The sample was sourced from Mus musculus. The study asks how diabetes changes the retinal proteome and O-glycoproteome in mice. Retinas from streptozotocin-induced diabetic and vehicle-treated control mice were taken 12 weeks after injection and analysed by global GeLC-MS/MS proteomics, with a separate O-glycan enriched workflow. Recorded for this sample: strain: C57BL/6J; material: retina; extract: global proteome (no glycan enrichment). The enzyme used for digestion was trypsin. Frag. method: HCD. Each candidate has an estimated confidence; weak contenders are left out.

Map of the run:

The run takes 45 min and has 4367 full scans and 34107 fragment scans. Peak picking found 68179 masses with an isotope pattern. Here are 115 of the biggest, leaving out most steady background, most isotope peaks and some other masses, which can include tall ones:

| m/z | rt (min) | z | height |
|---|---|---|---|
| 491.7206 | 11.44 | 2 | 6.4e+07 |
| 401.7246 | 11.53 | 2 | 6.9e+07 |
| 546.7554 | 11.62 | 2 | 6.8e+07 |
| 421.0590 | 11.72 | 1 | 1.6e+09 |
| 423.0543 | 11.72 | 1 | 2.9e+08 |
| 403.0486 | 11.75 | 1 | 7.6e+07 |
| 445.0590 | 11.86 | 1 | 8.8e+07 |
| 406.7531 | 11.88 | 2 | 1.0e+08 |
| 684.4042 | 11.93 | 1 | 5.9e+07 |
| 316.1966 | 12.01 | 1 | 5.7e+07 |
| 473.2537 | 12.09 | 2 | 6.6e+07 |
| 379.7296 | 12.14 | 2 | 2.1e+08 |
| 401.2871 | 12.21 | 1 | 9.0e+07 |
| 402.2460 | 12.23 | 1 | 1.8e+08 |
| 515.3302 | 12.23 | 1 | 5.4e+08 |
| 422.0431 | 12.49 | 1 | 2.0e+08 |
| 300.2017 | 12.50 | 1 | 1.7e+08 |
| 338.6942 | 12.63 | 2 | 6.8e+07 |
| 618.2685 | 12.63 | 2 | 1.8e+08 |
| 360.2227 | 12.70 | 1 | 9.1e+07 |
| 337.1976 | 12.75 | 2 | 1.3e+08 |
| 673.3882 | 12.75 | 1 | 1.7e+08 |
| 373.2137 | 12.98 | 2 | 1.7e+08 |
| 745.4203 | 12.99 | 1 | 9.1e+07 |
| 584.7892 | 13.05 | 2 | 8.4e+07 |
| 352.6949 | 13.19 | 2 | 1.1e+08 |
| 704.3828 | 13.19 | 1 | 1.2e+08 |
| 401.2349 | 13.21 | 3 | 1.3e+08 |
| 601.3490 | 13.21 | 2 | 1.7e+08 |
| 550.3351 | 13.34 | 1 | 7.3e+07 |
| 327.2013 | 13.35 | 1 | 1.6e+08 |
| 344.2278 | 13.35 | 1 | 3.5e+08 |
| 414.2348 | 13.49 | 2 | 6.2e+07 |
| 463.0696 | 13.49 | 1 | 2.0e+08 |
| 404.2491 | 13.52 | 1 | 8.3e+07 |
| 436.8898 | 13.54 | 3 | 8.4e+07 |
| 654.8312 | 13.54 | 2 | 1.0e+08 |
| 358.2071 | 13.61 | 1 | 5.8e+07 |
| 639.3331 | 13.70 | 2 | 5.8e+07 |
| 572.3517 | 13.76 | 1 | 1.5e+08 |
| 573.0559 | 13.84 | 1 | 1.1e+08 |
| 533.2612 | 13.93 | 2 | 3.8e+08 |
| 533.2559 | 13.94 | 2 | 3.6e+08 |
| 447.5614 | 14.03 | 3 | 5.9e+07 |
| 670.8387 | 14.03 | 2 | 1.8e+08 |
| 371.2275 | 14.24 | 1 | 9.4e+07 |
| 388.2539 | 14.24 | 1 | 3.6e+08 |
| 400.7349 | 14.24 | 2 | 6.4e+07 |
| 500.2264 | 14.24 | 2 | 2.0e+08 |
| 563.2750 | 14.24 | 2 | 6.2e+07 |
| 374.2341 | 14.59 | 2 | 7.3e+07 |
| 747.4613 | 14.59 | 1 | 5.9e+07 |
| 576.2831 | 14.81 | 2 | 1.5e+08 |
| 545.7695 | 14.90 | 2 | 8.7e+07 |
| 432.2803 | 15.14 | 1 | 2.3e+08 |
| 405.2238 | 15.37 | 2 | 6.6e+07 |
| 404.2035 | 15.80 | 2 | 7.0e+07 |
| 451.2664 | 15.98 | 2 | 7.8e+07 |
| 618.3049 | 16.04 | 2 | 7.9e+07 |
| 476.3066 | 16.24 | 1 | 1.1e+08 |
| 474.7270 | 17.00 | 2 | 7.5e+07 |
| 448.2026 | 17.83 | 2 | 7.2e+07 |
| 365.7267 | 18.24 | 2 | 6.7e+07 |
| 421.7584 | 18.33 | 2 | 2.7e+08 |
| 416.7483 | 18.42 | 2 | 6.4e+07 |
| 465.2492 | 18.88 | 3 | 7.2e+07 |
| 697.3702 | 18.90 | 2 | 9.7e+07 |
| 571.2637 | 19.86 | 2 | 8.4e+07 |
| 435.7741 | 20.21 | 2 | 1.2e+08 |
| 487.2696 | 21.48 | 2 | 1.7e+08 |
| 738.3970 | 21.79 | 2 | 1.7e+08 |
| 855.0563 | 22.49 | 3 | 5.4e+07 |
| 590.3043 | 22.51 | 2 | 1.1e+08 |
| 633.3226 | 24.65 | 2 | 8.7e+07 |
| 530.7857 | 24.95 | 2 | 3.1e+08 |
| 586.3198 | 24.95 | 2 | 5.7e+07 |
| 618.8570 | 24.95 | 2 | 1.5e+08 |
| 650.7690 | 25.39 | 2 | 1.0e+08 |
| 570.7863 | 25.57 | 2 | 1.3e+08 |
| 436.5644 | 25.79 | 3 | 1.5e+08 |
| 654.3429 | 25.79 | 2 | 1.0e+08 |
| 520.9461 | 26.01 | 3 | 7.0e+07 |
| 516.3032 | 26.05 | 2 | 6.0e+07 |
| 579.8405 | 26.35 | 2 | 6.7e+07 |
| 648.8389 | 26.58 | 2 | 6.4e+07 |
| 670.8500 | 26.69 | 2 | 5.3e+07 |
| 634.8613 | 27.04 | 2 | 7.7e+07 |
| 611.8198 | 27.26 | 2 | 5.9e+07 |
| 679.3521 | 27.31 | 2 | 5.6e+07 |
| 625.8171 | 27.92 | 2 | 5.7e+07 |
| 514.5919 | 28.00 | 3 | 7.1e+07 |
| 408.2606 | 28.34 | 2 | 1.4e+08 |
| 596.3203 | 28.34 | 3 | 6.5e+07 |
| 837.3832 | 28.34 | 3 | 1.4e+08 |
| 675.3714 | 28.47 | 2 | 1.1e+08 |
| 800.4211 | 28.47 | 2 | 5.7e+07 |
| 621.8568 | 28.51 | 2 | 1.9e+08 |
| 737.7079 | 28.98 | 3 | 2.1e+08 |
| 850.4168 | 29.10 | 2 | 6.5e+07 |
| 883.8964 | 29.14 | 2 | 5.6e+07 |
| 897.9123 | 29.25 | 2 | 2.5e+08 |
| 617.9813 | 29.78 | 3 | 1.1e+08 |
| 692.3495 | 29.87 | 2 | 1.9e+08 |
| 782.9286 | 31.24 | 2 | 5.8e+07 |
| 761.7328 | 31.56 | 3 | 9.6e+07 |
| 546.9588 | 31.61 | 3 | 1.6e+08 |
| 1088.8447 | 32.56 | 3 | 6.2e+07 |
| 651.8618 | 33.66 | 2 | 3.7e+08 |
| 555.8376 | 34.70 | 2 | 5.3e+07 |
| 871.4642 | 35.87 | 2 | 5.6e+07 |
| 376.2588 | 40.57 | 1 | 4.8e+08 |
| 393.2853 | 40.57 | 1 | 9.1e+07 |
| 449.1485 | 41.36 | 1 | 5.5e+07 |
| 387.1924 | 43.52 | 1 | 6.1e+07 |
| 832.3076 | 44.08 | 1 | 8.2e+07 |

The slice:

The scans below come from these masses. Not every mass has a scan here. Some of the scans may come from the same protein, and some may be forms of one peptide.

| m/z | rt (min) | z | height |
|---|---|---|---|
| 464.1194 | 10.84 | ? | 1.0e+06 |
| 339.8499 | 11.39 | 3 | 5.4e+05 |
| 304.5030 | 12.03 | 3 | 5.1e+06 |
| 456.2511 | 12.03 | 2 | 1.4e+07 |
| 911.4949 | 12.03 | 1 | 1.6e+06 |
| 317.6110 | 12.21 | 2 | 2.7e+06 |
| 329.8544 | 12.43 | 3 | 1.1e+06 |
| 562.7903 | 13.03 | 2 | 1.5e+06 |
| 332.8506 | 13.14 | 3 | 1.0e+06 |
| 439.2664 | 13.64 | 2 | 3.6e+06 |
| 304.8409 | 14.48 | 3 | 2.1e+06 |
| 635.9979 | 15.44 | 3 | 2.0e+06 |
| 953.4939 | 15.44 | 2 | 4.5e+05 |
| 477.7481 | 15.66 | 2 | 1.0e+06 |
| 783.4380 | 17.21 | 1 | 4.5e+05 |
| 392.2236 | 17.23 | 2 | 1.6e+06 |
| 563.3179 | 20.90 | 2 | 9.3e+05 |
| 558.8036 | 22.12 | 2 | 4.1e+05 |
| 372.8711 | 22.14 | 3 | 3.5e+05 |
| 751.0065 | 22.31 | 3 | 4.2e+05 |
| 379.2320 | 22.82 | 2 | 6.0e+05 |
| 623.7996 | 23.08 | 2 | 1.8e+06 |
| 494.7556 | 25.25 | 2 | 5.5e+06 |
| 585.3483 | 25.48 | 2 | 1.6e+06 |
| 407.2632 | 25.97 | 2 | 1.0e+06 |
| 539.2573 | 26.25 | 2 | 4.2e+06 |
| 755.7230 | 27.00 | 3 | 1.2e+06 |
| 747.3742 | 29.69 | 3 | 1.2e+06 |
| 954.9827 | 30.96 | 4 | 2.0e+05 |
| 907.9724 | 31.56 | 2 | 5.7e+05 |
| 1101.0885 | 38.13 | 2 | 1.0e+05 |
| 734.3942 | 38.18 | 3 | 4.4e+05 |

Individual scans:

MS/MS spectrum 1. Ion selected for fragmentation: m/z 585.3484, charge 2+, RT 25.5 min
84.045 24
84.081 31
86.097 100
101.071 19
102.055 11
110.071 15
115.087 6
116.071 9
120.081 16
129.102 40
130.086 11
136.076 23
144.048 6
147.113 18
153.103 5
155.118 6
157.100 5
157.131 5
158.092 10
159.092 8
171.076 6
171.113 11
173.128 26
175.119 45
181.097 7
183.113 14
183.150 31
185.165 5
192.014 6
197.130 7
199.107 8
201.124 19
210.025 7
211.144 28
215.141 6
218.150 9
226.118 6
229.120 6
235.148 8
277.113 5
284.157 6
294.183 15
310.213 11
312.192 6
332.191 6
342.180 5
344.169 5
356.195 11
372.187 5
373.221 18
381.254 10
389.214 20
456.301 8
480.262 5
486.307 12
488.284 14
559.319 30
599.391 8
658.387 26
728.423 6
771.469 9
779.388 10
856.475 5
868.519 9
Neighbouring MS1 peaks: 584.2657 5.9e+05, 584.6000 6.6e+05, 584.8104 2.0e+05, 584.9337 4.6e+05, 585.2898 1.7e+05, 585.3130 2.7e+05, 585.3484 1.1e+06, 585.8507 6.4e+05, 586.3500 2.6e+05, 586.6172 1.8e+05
Explained peaks:
m/z 147.113: y(1) +K
m/z 218.150: y(2) +A
m/z 332.191: y(3) +N
m/z 389.214: y(4) +G
m/z 488.284: y(5) +V
m/z 559.319: y(6) +A
m/z 658.387: y(7) +V
m/z 771.469: y(8) +L
m/z 868.519: y(9) +P
m/z 201.124: b(2) +LS
m/z 129.102: y(1)-18
m/z 130.086: y(1)-17
m/z 372.187: y(4)-17
m/z 183.113: b(2)-18
m/z 284.157: b(3)-18
m/z 173.128: a(2)
m/z 294.183: TPL-18 internal
m/z 310.213: PLV internal
m/z 312.192: TPL internal
m/z 84.081: immonium K-17
m/z 86.097: immonium L/I
Suggested sequence: LSTPLVAVGNAK [0.99]

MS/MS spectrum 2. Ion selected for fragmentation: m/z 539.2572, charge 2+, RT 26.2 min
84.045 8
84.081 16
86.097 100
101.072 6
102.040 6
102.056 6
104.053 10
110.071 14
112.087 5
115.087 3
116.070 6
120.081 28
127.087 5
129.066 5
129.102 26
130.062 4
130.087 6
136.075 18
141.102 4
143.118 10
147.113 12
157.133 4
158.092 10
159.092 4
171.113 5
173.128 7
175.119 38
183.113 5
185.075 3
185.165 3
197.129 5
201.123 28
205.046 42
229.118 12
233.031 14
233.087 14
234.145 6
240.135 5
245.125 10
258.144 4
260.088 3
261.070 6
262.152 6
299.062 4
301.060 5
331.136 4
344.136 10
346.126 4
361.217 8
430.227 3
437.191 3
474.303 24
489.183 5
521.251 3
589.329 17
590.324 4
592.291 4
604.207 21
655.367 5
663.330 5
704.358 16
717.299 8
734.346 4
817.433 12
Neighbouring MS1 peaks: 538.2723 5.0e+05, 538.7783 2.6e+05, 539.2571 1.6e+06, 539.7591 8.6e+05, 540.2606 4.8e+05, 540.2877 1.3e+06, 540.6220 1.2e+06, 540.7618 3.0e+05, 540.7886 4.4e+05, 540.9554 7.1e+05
Explained peaks: no assignments
Suggested sequence: unassigned

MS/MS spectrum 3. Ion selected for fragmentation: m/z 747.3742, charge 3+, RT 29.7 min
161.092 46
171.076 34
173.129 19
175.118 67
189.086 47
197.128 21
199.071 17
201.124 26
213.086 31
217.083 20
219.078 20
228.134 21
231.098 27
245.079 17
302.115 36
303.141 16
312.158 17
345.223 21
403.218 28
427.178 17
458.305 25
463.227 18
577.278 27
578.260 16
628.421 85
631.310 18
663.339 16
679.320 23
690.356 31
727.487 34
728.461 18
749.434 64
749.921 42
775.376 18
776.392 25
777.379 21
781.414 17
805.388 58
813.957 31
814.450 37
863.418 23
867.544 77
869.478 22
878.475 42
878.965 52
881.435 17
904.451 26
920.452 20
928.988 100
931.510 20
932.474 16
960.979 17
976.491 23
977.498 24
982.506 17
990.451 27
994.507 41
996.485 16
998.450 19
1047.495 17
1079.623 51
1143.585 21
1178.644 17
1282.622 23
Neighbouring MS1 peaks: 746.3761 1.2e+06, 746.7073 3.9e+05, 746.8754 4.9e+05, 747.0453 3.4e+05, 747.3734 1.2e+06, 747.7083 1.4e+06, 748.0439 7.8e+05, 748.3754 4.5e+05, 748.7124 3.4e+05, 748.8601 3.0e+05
Explained peaks:
m/z 175.118: y(1) +R
m/z 345.223: y(3) +IG
m/z 458.305: y(4) +I
m/z 628.421: y(6) +GL
m/z 727.487: y(7) +V
m/z 781.414: y(14)(2+)
m/z 960.979: y(17)(2+) +TEE
m/z 189.086: b(2) +TS
m/z 1079.623: y(11)-64
m/z 928.988: y(17)-64(2+)
m/z 171.076: b(2)-18
m/z 302.115: b(3)-18
m/z 996.485: b(18)-17(2+)
m/z 161.092: a(2)
Suggested sequence: TSMTEEYRVPDGM(+15.99)VGLIIGR [0.90]

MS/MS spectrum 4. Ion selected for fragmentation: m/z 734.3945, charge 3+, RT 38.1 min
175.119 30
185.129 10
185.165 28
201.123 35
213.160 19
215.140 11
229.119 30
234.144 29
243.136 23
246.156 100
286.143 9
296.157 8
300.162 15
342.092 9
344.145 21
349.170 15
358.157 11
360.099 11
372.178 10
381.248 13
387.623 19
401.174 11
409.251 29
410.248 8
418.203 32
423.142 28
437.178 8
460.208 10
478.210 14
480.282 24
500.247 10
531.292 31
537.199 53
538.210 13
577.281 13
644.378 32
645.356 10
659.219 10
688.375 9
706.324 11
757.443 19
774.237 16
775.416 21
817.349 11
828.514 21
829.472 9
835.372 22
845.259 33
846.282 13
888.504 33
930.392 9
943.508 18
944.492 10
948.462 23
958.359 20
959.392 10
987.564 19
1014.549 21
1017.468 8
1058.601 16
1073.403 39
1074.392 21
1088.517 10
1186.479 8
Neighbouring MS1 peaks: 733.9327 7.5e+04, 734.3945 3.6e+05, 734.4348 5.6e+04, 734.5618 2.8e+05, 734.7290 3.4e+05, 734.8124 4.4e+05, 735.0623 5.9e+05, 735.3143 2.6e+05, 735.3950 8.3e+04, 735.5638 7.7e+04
Explained peaks:
m/z 175.119: y(1) +R
m/z 246.156: y(2) +A
m/z 418.203: y(4) +GD
m/z 531.292: y(5) +L
m/z 644.378: y(6) +L
m/z 757.443: y(7) +L
m/z 943.508: y(9) +DA
m/z 1014.549: y(10) +A
m/z 213.160: b(2) +VL
m/z 401.174: y(4)-17
m/z 185.165: a(2)
Suggested sequence: VLSTSTDLEAAVADALLLGDAR [0.90]

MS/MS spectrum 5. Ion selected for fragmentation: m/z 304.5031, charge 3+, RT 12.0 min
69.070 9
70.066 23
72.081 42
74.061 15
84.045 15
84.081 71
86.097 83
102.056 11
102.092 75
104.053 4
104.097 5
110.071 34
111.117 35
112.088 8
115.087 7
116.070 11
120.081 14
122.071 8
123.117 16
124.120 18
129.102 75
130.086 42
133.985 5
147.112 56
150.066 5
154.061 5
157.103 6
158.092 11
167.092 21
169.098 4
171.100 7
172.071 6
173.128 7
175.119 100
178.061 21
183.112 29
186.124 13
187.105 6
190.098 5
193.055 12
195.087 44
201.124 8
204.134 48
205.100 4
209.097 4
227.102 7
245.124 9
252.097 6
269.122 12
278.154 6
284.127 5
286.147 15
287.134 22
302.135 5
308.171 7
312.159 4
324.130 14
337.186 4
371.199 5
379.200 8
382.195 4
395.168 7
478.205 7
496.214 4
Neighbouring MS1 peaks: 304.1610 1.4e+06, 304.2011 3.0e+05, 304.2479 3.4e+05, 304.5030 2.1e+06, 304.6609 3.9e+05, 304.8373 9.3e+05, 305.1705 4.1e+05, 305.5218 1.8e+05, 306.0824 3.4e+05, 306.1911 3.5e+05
Explained peaks:
m/z 147.112: y(1) +K
m/z 74.061: y(1)(2+)
m/z 204.134: y(2) +G
m/z 371.199: y(7)(2+)
m/z 308.171: b(3) +LGH
m/z 129.102: y(1)-18
m/z 130.086: y(1)-17
m/z 186.124: y(2)-18
m/z 187.105: y(2)-17
m/z 302.135: EAT internal
m/z 324.130: GHE internal
m/z 395.168: GHEA internal
m/z 72.081: immonium V
m/z 84.045: immonium E-18
m/z 84.081: immonium K-17
m/z 86.097: immonium L/I
m/z 102.056: immonium E
m/z 110.071: immonium H
Suggested sequence: LGHEATVGK [0.99]

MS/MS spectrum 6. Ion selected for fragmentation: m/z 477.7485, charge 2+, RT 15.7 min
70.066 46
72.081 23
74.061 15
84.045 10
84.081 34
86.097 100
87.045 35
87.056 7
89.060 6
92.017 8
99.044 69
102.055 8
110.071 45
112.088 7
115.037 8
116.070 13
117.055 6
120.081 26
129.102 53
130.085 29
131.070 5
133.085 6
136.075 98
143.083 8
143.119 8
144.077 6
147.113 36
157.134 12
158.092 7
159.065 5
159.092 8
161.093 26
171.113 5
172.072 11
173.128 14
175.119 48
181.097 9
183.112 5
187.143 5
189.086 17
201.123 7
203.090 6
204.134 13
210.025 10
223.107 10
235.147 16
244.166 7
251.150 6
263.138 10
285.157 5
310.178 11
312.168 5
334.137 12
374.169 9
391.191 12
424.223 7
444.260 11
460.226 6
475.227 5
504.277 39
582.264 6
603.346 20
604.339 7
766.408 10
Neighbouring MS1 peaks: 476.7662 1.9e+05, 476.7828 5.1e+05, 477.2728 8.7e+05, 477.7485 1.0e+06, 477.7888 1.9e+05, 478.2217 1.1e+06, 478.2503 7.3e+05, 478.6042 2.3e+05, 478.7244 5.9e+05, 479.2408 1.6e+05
Explained peaks:
m/z 175.119: y(1) +R
m/z 391.191: y(3) +SE
m/z 504.277: y(4) +L
m/z 603.346: y(5) +V
m/z 766.408: y(6) +Y
m/z 189.086: b(2) +TS
m/z 158.092: y(1)-17
m/z 374.169: y(3)-17
m/z 334.137: b(3)-18
m/z 74.061: a(1)
m/z 161.093: a(2)
m/z 72.081: immonium V
m/z 84.045: immonium E-18
m/z 86.097: immonium L/I
m/z 102.055: immonium E
m/z 112.088: immonium R-17
m/z 136.075: immonium Y
Suggested sequence: TSYVLSER [0.99]

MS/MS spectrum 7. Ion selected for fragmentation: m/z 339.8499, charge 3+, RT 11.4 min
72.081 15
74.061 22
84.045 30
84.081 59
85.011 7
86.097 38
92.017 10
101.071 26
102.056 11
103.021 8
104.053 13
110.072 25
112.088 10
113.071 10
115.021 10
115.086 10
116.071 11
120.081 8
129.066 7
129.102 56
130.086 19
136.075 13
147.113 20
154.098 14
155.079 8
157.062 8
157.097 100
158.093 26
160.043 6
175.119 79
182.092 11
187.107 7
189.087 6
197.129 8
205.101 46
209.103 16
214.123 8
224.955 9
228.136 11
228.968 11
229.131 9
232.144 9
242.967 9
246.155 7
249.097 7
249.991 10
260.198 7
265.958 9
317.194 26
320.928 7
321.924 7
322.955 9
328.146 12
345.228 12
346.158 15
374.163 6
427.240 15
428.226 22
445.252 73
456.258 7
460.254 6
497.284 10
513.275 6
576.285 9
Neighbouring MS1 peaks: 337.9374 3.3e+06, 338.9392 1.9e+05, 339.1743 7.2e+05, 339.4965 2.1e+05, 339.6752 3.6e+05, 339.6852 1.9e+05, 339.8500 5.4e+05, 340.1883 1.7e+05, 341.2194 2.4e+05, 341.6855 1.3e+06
Explained peaks:
m/z 175.119: y(1) +R
m/z 345.228: y(3) +AV
m/z 209.103: b(2) +AH
m/z 346.158: b(3) +H
m/z 158.093: y(1)-17
m/z 456.258: y(4)-17
m/z 513.275: y(5)-17
m/z 328.146: b(3)-18
m/z 72.081: immonium V
m/z 84.045: immonium Q-17
m/z 101.071: immonium Q
m/z 110.072: immonium H
m/z 112.088: immonium R-17
Suggested sequence: AHHAAGQAVR [0.90]

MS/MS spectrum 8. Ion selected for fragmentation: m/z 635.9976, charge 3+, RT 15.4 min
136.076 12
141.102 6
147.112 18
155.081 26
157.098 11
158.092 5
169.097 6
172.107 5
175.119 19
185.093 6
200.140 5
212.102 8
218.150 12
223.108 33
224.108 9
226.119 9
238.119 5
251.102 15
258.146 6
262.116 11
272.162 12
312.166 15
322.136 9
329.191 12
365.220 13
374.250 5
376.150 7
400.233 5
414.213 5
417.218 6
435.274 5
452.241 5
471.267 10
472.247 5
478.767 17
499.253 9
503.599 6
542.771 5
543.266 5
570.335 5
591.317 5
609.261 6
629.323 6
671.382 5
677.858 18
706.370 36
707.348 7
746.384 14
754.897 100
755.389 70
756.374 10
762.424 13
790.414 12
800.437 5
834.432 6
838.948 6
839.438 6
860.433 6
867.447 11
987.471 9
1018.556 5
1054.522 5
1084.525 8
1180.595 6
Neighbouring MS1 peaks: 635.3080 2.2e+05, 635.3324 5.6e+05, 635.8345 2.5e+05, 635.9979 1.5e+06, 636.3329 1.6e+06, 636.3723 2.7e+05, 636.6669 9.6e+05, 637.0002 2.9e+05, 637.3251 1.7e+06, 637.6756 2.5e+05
Explained peaks:
m/z 175.119: y(1) +R
m/z 329.191: y(3) +PG
m/z 400.233: y(4) +A
m/z 471.267: y(5) +A
m/z 570.335: y(6) +V
m/z 671.382: y(7) +T
m/z 800.437: y(8) +E
m/z 478.767: y(9)(2+) +R
m/z 629.323: y(12)(2+) +SVD
m/z 677.858: y(13)(2+) +P
m/z 706.370: y(14)(2+) +G
m/z 754.897: y(15)(2+) +P
m/z 790.414: y(16)(2+) +A
m/z 838.948: y(17)(2+) +P
m/z 867.447: y(18)(2+) +G
m/z 158.092: y(1)-17
m/z 312.166: y(3)-17
m/z 1054.522: y(10)-17
m/z 746.384: y(15)-17(2+)
m/z 155.081: b(2)-18
m/z 212.102: b(3)-18
m/z 141.102: PA-28 internal
m/z 157.098: PS-28 internal
m/z 169.097: PA internal
m/z 185.093: PS internal
m/z 226.119: GPA internal
m/z 272.162: TVA internal
Suggested sequence: ATGPAPGPSVDRETVAAPGR [0.99]

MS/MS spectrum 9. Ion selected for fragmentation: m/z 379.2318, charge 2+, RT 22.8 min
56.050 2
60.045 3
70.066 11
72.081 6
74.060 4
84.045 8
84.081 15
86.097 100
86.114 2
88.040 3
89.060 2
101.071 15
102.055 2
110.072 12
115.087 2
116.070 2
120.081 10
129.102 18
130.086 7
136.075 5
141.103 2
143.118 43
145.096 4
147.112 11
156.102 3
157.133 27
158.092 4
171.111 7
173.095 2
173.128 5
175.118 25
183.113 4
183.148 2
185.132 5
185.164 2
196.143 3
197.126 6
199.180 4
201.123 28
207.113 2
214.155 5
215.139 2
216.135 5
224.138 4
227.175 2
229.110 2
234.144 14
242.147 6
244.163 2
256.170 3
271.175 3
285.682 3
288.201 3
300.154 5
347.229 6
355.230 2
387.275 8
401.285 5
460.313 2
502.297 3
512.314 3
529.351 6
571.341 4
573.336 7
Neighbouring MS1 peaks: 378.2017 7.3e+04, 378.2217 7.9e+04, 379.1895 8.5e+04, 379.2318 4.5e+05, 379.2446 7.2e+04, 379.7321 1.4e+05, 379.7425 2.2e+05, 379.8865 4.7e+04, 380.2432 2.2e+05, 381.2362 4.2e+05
Explained peaks:
m/z 175.118: y(1) +R
m/z 387.275: y(3) +LV
m/z 502.297: y(4) +D
m/z 573.336: y(5) +A
m/z 185.132: b(2) +AL
m/z 256.170: b(3) +A
m/z 158.092: y(1)-17
m/z 157.133: a(2)
m/z 300.154: LAD internal
m/z 72.081: immonium V
m/z 86.097: immonium L/I
m/z 88.040: immonium D
Suggested sequence: ALADLVR [0.70] or LAVAEVR [0.20]

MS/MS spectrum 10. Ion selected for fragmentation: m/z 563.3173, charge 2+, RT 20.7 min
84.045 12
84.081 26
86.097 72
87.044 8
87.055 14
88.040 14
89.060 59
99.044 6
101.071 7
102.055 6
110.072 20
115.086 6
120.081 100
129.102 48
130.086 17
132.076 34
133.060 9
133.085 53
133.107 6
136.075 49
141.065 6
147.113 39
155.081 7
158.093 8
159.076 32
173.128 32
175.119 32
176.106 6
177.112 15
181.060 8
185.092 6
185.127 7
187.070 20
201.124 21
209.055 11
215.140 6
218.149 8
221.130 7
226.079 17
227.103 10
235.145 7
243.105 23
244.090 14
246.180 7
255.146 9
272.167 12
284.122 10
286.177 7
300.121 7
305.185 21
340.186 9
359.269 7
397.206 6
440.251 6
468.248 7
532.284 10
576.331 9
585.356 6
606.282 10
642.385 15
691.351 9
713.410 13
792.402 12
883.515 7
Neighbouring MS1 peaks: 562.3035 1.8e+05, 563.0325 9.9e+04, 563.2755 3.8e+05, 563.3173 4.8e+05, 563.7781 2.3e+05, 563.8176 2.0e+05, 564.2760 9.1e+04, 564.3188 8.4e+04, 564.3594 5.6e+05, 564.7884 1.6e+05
Explained peaks:
m/z 147.113: y(1) +K
m/z 246.180: y(2) +V
m/z 359.269: y(3) +L
m/z 585.356: y(5) +PE
m/z 642.385: y(6) +G
m/z 713.410: y(7) +A
m/z 883.515: y(9) +GL
m/z 243.105: b(2) +NQ
m/z 129.102: y(1)-18
m/z 130.086: y(1)-17
m/z 226.079: b(2)-17
m/z 87.055: a(1)
m/z 284.122: GPE internal
m/z 340.186: PEL internal
m/z 397.206: GPEL internal
m/z 84.045: immonium E-18
m/z 84.081: immonium K-17
m/z 86.097: immonium L/I
m/z 101.071: immonium Q
m/z 102.055: immonium E
Suggested sequence: NQGLAGPELVK [0.99]

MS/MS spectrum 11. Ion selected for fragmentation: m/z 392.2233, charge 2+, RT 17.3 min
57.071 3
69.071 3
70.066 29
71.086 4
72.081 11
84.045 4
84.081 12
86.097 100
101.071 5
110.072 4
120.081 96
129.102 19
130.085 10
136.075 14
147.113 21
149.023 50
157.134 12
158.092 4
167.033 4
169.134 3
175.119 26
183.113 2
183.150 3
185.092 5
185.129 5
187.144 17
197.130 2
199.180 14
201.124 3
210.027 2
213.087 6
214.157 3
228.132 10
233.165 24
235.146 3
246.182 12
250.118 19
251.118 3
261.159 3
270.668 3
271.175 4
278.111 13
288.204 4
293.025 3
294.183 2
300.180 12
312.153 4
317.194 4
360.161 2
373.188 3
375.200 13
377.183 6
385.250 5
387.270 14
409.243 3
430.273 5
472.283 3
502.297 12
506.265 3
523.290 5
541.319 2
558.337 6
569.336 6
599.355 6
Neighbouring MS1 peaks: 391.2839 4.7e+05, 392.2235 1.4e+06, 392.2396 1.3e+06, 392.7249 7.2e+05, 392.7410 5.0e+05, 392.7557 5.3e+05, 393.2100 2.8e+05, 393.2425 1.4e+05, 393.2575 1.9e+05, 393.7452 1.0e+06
Explained peaks:
m/z 175.119: y(1) +R
m/z 288.204: y(2) +L
m/z 385.250: y(3) +P
m/z 472.283: y(4) +S
m/z 569.336: y(5) +P
m/z 312.153: b(3) +DVP
m/z 158.092: y(1)-17
m/z 271.175: y(2)-17
m/z 228.132: y(4)-17(2+)
m/z 70.066: immonium P
m/z 72.081: immonium V
m/z 86.097: immonium L/I
Suggested sequence: DVPSPLR [0.95]

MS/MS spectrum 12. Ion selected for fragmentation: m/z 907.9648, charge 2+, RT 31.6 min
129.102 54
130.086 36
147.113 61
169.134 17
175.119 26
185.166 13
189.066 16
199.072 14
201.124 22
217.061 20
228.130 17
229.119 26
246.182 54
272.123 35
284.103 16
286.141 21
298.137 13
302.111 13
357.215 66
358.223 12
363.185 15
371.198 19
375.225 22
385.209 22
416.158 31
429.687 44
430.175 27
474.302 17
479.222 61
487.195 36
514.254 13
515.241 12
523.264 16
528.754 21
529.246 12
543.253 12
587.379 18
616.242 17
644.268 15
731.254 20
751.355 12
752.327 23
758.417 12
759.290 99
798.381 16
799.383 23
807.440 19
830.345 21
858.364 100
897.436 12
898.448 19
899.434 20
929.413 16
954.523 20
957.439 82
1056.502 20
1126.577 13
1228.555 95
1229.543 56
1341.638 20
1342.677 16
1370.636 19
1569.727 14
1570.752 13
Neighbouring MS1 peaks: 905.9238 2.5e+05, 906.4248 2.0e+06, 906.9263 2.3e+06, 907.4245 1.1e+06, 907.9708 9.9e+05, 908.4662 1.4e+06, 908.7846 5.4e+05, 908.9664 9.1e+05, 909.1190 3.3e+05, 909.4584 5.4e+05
Explained peaks:
m/z 147.113: y(1) +K
m/z 246.182: y(2) +V
m/z 375.225: y(3) +E
m/z 587.379: y(5) +LV
m/z 217.061: b(2) +M(+15.99)S(-18.01)
m/z 644.268: b(6)
m/z 759.290: b(7) +D
m/z 858.364: b(8) +V
m/z 957.439: b(9) +V
m/z 1056.502: b(10) +V
m/z 1228.555: b(12) +GD
m/z 1341.638: b(13) +L
m/z 1569.727: b(15) +VE
m/z 129.102: y(1)-18
m/z 130.086: y(1)-17
m/z 357.215: y(3)-18
m/z 189.066: a(2)
m/z 899.434: precursor-17(2+)
m/z 201.124: DL-28 internal
m/z 229.119: DL internal
m/z 272.123: VGD internal
m/z 286.141: GDL internal
m/z 385.209: VGDL internal
Suggested sequence: M(+15.99)S(-18.01)INAEDVVVGDLVEVK [0.35] or M(+15.99)SINAE(-18.01)DVVVGDLVEVK [0.25] or M(+15.99)SINAED(-18.01)VVVGDLVEVK [0.25]

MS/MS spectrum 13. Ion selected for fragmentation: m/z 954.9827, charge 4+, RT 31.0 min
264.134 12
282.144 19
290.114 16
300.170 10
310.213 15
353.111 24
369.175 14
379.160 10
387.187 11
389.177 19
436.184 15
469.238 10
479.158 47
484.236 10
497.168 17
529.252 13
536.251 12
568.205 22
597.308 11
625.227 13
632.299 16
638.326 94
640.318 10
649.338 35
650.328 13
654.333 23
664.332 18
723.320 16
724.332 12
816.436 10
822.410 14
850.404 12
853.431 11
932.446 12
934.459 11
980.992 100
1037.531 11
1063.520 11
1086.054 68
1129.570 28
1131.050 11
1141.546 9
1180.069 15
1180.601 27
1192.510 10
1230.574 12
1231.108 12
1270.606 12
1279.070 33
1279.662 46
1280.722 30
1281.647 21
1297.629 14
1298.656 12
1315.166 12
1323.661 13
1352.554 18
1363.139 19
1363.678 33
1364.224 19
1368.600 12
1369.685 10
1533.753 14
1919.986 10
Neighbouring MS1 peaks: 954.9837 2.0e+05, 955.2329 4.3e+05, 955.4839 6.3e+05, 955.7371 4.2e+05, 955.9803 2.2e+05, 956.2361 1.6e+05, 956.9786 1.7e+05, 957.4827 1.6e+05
Explained peaks:
m/z 638.326: y(6)
m/z 850.404: y(8) +PD
m/z 649.338: y(12)(2+)
m/z 980.992: y(18)(2+)
m/z 654.333: y(18)(3+)
m/z 1037.531: y(19)(2+) +I
m/z 1086.054: y(20)(2+) +P
m/z 1129.570: y(21)(2+) +S
m/z 353.111: b(2) +(+42.01)-M(+15.99)Y
m/z 497.168: b(4) +SG
m/z 568.205: b(5) +A
m/z 625.227: b(6) +G
m/z 1279.662: y(12)-18
m/z 640.318: y(12)-18(2+)
m/z 479.158: b(4)-18
m/z 310.213: PVL internal
m/z 379.160: YSGA internal
m/z 387.187: PTTS internal
m/z 389.177: PGYA internal
m/z 484.236: PTTSP internal
Suggested sequence: (+42.01)-M(+15.99)YSGAGPVLASPAPTTSPIPGYAFKPPPRPDFGTTGR [0.90]

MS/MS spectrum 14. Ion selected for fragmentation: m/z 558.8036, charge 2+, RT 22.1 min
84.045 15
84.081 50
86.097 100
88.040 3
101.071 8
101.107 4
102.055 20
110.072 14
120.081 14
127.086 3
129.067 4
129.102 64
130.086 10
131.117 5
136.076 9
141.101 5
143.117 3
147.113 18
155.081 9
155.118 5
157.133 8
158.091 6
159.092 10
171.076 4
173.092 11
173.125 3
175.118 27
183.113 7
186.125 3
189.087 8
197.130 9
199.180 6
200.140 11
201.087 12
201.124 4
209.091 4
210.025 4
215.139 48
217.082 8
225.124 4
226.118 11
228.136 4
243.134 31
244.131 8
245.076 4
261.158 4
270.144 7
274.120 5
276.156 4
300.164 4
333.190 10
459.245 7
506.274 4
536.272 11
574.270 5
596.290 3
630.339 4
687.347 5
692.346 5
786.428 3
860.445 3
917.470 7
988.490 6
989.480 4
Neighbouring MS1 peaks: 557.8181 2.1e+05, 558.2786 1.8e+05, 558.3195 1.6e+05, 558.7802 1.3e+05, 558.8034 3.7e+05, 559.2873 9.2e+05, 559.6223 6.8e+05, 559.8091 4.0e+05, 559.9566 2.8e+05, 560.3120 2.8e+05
Explained peaks:
m/z 175.118: y(1) +R
m/z 506.274: y(4) +MVT
m/z 692.346: y(5) +W
m/z 860.445: y(7) +PA
m/z 917.470: y(8) +G
m/z 459.245: y(8)(2+)
m/z 988.490: y(9) +A
m/z 200.140: b(2) +KA
m/z 158.091: y(1)-17
m/z 183.113: b(2)-17
m/z 101.107: a(1)
m/z 84.081: immonium K-17
m/z 159.092: immonium W
Suggested sequence: KAGPAWMVTR [0.90]

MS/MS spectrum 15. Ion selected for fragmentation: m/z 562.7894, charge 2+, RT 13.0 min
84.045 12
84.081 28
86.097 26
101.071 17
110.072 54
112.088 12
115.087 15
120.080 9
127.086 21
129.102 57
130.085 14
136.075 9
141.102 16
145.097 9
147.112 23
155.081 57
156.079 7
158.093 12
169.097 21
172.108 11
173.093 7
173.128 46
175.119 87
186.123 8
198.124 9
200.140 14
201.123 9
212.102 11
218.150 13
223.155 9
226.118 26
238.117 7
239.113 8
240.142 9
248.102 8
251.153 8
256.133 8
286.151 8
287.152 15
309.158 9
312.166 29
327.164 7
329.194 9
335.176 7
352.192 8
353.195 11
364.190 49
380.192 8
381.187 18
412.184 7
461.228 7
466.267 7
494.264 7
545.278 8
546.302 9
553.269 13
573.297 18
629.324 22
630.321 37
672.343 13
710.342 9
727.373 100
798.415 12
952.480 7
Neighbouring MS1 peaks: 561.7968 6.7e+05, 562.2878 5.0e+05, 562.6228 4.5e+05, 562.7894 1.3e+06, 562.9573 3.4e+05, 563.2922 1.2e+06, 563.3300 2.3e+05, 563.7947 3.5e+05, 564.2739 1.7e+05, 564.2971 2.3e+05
Explained peaks:
m/z 175.119: y(1) +R
m/z 573.297: y(5)
m/z 630.321: y(6) +G
m/z 727.373: y(7) +P
m/z 364.190: y(7)(2+)
m/z 798.415: y(8) +A
m/z 952.480: y(10) +GP
m/z 173.093: b(2) +AT
m/z 327.164: b(4) +GP
m/z 158.093: y(1)-17
m/z 710.342: y(7)-17
m/z 155.081: b(2)-18
m/z 212.102: b(3)-18
m/z 309.158: b(4)-18
m/z 380.192: b(5)-18
m/z 145.097: a(2)
m/z 226.118: GPA internal
m/z 112.088: immonium R-17
Suggested sequence: ATGPAPGPSVDR [0.99]

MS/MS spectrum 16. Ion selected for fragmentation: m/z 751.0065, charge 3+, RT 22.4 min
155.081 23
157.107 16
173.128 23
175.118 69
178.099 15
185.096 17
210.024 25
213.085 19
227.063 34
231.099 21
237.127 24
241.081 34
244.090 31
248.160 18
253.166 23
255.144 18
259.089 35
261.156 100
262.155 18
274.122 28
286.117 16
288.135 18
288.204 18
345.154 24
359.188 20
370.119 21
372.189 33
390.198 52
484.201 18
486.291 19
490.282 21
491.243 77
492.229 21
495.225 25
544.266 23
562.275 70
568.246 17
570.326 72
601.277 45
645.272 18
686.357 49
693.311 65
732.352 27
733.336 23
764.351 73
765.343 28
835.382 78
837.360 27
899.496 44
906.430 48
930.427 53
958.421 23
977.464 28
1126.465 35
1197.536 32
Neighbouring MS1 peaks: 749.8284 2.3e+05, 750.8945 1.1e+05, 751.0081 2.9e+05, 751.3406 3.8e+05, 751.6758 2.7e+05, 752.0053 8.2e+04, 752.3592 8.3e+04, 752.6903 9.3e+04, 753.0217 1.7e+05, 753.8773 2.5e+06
Explained peaks:
m/z 261.156: y(3) +GGK
m/z 390.198: y(4) +E
m/z 491.243: y(5) +T
m/z 562.275: y(6) +A
m/z 693.311: y(7) +M
m/z 764.351: y(8) +A
m/z 835.382: y(9) +A
m/z 906.430: y(10) +A
m/z 977.464: y(11) +A
m/z 372.189: y(4)-18
m/z 544.266: y(6)-18
m/z 227.063: b(2)-18
m/z 484.201: b(4)-17
m/z 244.090: EGG internal
m/z 274.122: AAM internal
m/z 345.154: AAAM internal
Suggested sequence: (+42.01)-SDQKKEEEEEAAAAMATEGGK [0.90]

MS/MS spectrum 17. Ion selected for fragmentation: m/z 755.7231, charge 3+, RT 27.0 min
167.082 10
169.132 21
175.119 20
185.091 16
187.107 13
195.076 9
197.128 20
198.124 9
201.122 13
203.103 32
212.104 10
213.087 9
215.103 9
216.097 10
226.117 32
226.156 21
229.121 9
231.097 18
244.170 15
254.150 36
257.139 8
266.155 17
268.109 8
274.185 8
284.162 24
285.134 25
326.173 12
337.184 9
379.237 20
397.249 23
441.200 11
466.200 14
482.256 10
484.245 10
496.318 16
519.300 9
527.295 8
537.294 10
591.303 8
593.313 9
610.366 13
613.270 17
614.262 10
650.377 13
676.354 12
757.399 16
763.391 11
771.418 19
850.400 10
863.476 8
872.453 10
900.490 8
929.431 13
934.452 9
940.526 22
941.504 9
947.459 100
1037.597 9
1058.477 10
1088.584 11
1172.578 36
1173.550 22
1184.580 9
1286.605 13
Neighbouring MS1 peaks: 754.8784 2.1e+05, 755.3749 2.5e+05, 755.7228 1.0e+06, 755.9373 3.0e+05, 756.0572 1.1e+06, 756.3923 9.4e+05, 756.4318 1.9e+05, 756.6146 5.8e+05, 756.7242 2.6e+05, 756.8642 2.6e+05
Explained peaks:
m/z 482.256: y(4)
m/z 676.354: y(6) +GH
m/z 850.400: y(8) +SS
m/z 947.459: y(9) +P
m/z 1172.578: y(11) +PQ
m/z 1286.605: y(12) +N
m/z 231.097: b(2) +TE
m/z 484.245: b(5) +PGV
m/z 929.431: y(9)-18
m/z 1058.477: y(10)-17
m/z 213.087: b(2)-18
m/z 203.103: a(2)
m/z 254.150: PGV internal
m/z 284.162: PVS internal
m/z 466.200: PSSGH internal
m/z 613.270: PSSGHF internal
Suggested sequence: TEPGVPVSLVNPQPSSGHFSTK [0.90]

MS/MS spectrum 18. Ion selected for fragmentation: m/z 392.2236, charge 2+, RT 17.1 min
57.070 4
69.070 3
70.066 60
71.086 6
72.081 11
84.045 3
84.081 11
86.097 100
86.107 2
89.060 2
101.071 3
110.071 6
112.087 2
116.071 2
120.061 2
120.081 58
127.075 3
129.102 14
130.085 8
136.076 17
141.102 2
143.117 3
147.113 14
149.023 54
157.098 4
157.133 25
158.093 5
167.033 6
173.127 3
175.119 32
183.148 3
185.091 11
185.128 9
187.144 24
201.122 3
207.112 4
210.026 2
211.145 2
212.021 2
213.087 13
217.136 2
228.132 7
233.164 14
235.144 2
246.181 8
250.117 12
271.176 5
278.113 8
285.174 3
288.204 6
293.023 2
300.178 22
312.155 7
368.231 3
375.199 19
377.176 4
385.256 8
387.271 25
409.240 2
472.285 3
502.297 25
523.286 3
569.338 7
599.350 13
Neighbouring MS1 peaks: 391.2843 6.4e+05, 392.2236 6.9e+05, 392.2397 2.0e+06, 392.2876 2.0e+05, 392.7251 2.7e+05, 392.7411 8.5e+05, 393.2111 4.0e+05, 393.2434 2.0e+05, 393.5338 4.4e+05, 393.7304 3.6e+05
The same precursor as scan 11 and at about the same time. Recurring here: that scan's b(3), y(1), y(2), y(3), y(4) and y(5).
Explained peaks:
m/z 175.119: y(1) +R
m/z 288.204: y(2) +L
m/z 385.256: y(3) +P
m/z 472.285: y(4) +S
m/z 569.338: y(5) +P
m/z 285.174: y(5)(2+)
m/z 312.155: b(3) +DVP
m/z 158.093: y(1)-17
m/z 271.176: y(2)-17
m/z 368.231: y(3)-17
m/z 228.132: y(4)-17(2+)
m/z 70.066: immonium P
m/z 72.081: immonium V
m/z 86.097: immonium L/I
m/z 112.087: immonium R-17
Suggested sequence: DVPSPLR [0.98]

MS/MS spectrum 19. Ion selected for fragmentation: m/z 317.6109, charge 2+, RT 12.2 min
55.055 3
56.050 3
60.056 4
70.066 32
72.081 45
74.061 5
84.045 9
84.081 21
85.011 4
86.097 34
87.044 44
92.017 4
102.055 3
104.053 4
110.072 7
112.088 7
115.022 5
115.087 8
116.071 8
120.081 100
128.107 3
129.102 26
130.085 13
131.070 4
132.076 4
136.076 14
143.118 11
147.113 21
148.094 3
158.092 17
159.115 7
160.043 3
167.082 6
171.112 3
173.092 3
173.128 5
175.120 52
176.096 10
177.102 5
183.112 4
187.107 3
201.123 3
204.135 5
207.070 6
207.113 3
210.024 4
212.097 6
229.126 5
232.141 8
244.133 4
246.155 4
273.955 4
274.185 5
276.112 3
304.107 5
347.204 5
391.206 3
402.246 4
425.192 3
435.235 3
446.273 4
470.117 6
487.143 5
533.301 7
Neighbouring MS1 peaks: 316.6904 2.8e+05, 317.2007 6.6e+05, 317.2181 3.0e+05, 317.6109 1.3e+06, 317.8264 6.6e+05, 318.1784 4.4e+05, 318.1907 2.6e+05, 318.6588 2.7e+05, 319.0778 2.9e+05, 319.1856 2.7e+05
Explained peaks: no assignments
Suggested sequence: no confident match

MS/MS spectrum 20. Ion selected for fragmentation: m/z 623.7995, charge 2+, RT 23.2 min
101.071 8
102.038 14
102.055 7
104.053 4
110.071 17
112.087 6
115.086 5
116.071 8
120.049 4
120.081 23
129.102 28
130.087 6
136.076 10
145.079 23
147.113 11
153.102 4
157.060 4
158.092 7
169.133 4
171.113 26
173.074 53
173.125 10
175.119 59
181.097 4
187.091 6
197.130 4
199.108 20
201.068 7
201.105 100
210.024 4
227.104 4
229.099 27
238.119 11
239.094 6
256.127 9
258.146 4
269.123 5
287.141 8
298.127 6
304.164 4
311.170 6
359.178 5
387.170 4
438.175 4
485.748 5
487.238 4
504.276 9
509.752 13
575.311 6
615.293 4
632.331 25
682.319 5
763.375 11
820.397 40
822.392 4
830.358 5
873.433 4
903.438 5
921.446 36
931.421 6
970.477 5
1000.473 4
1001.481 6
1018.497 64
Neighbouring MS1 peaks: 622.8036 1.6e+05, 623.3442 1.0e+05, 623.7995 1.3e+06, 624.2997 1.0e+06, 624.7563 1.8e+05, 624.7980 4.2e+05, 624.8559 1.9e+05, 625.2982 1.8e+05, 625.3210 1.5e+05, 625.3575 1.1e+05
Explained peaks: no assignments
Suggested sequence: not identified

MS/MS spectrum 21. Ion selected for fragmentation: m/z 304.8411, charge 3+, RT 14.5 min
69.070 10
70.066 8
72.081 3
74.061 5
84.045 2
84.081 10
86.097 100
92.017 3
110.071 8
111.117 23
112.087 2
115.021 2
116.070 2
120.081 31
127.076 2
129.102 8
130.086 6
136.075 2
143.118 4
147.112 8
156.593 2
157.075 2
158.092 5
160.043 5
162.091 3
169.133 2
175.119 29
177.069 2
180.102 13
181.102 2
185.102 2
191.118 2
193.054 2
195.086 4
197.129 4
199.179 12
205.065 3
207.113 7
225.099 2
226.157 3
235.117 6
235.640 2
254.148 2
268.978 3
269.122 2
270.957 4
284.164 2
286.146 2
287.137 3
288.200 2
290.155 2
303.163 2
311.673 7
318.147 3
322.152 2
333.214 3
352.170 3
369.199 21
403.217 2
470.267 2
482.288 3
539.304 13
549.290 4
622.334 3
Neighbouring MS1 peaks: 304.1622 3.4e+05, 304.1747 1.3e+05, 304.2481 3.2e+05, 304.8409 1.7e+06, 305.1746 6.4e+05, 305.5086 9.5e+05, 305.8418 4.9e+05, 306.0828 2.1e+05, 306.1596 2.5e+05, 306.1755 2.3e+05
Explained peaks:
m/z 175.119: y(1) +R
m/z 156.593: y(2)(2+) +H
m/z 369.199: y(3) +G
m/z 185.102: y(3)(2+)
m/z 482.288: y(4) +I
m/z 539.304: y(5) +G
m/z 158.092: y(1)-17
m/z 352.170: y(3)-17
m/z 199.179: a(2)
m/z 177.069: M(+15.99)G-28 internal
m/z 195.086: GH internal
m/z 205.065: M(+15.99)G internal
m/z 318.147: IM(+15.99)G internal
m/z 86.097: immonium L/I
m/z 110.071: immonium H
m/z 112.087: immonium R-17
Suggested sequence: LIM(+15.99)GIGHR [0.99]

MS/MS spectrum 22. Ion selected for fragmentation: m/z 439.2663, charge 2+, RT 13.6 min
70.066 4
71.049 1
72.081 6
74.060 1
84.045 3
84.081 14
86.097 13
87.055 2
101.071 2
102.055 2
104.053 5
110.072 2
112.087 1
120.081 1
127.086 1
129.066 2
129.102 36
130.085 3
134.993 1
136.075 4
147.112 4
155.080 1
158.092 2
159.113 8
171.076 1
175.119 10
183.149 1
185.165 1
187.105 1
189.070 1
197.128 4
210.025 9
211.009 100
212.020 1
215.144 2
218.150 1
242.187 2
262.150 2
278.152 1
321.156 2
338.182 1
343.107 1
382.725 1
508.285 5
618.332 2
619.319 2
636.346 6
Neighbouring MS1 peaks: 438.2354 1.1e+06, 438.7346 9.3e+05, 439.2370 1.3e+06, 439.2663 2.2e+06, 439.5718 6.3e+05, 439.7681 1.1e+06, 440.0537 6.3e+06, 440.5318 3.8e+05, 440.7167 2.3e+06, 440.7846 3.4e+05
Explained peaks:
m/z 175.119: y(1) +R
m/z 338.182: y(2) +Y
m/z 508.285: y(4) +GL
m/z 636.346: y(5) +Q
m/z 382.725: y(6)(2+) +K
m/z 242.187: b(2) +LK
m/z 158.092: y(1)-17
m/z 321.156: y(2)-17
m/z 619.319: y(5)-17
m/z 84.045: immonium Q-17
m/z 84.081: immonium K-17
m/z 86.097: immonium L/I
m/z 101.071: immonium Q
m/z 112.087: immonium R-17
m/z 136.075: immonium Y
Suggested sequence: LKQGLYR [0.99]

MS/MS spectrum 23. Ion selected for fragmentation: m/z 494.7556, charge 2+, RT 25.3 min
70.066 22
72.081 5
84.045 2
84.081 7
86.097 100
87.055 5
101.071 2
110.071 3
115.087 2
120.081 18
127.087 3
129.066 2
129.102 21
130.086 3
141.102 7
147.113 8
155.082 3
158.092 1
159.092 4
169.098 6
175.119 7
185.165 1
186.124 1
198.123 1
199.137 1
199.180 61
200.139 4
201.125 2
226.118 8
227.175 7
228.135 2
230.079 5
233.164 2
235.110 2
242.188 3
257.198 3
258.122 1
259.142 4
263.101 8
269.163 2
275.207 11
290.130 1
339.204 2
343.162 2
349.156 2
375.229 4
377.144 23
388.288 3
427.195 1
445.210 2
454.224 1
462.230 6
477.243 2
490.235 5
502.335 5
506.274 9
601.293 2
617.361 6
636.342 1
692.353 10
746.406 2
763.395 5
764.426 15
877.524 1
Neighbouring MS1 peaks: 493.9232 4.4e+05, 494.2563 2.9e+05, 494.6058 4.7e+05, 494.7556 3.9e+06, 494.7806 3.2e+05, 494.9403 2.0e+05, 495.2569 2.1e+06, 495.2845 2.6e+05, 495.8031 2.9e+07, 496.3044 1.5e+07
Compared with scan 14, the neutral mass is about 128.10 Da lighter. Recurring here: that scan's y(1), y(4) and y(5).
Explained peaks:
m/z 175.119: y(1) +R
m/z 375.229: y(3) +VT
m/z 506.274: y(4) +M
m/z 692.353: y(5) +W
m/z 763.395: y(6) +A
m/z 129.066: b(2) +AG
m/z 226.118: b(3) +P
m/z 158.092: y(1)-17
m/z 259.142: y(2)-17
m/z 101.071: a(2)
m/z 198.123: a(3)
m/z 70.066: immonium P
m/z 72.081: immonium V
m/z 159.092: immonium W
Suggested sequence: AGPAWMVTR [0.99]

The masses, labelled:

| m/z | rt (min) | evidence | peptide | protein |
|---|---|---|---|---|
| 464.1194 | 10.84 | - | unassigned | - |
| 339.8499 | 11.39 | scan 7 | AHHAAGQAVR | Clasp2 |
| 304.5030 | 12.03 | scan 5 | LGHEATVGK | Acly |
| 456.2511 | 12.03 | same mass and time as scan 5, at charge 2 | LGHEATVGK | Acly |
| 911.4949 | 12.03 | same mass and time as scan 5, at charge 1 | LGHEATVGK | Acly |
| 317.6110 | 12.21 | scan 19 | unassigned | - |
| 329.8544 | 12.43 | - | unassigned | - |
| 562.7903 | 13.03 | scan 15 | ATGPAPGPSVDR | Map6 |
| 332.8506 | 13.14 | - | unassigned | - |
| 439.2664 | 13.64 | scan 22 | LKQGLYR | Acly |
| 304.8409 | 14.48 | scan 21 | LIM(+15.99)GIGHR | Acly |
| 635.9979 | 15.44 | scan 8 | ATGPAPGPSVDRETVAAPGR | Map6 |
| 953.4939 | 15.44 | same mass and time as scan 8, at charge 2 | ATGPAPGPSVDRETVAAPGR | Map6 |
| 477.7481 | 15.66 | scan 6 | TSYVLSER | Man2c1 |
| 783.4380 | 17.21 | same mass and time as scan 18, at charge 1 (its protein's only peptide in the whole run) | DVPSPLR | Plk5 (rests on one peptide) |
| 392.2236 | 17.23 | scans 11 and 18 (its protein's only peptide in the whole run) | DVPSPLR | Plk5 (rests on one peptide) |
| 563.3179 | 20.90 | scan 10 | NQGLAGPELVK | Map6 |
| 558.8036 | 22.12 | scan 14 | KAGPAWMVTR | Map6 |
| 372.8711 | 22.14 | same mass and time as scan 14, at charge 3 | KAGPAWMVTR | Map6 |
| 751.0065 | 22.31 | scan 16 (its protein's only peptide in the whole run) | (+42.01)-SDQKKEEEEEAAAAMATEGGK | Sp4 (rests on one peptide) |
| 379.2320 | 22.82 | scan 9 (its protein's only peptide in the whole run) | ALADLVR (uncertain) | Ccdc177, if the peptide is right (rests on one peptide) |
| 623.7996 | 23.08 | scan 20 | unassigned | - |
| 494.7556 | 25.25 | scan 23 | AGPAWMVTR | Map6 |
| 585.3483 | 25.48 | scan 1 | LSTPLVAVGNAK | Clasp2 |
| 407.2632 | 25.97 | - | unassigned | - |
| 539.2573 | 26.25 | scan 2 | unassigned | - |
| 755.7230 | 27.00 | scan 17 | TEPGVPVSLVNPQPSSGHFSTK | Lars1 |
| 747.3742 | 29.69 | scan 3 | TSMTEEYRVPDGM(+15.99)VGLIIGR | Khsrp |
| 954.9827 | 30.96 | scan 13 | (+42.01)-M(+15.99)YSGAGPVLASPAPTTSPIPGYAFKPPPRPDFGTTGR | Ago2 |
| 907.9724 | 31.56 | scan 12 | M(+15.99)S(-18.01)INAEDVVVGDLVEVK (site uncertain) | Atp1a1 |
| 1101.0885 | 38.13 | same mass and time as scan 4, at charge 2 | VLSTSTDLEAAVADALLLGDAR | a variant or close relative of Clasp2 |
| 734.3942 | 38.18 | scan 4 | VLSTSTDLEAAVADALLLGDAR | a variant or close relative of Clasp2 |

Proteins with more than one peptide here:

- Scans 1, 4 and 7: 3 peptides of CLIP-associating protein 2 (Clasp2, Q8BRT1) or of its close relatives.
- Scans 5, 21 and 22: 3 peptides of ATP-citrate synthase (Acly, Q91V92). These scans cover residues 89-97, 959-966 and 1069-1075 of its 1091 residues.
- Scans 8, 10, 14, 15 and 23: 5 peptides of Microtubule-associated protein 6 (Map6, Q7TSJ2). These scans cover residues 78-97, 238-247 and 762-772 of its 906 residues.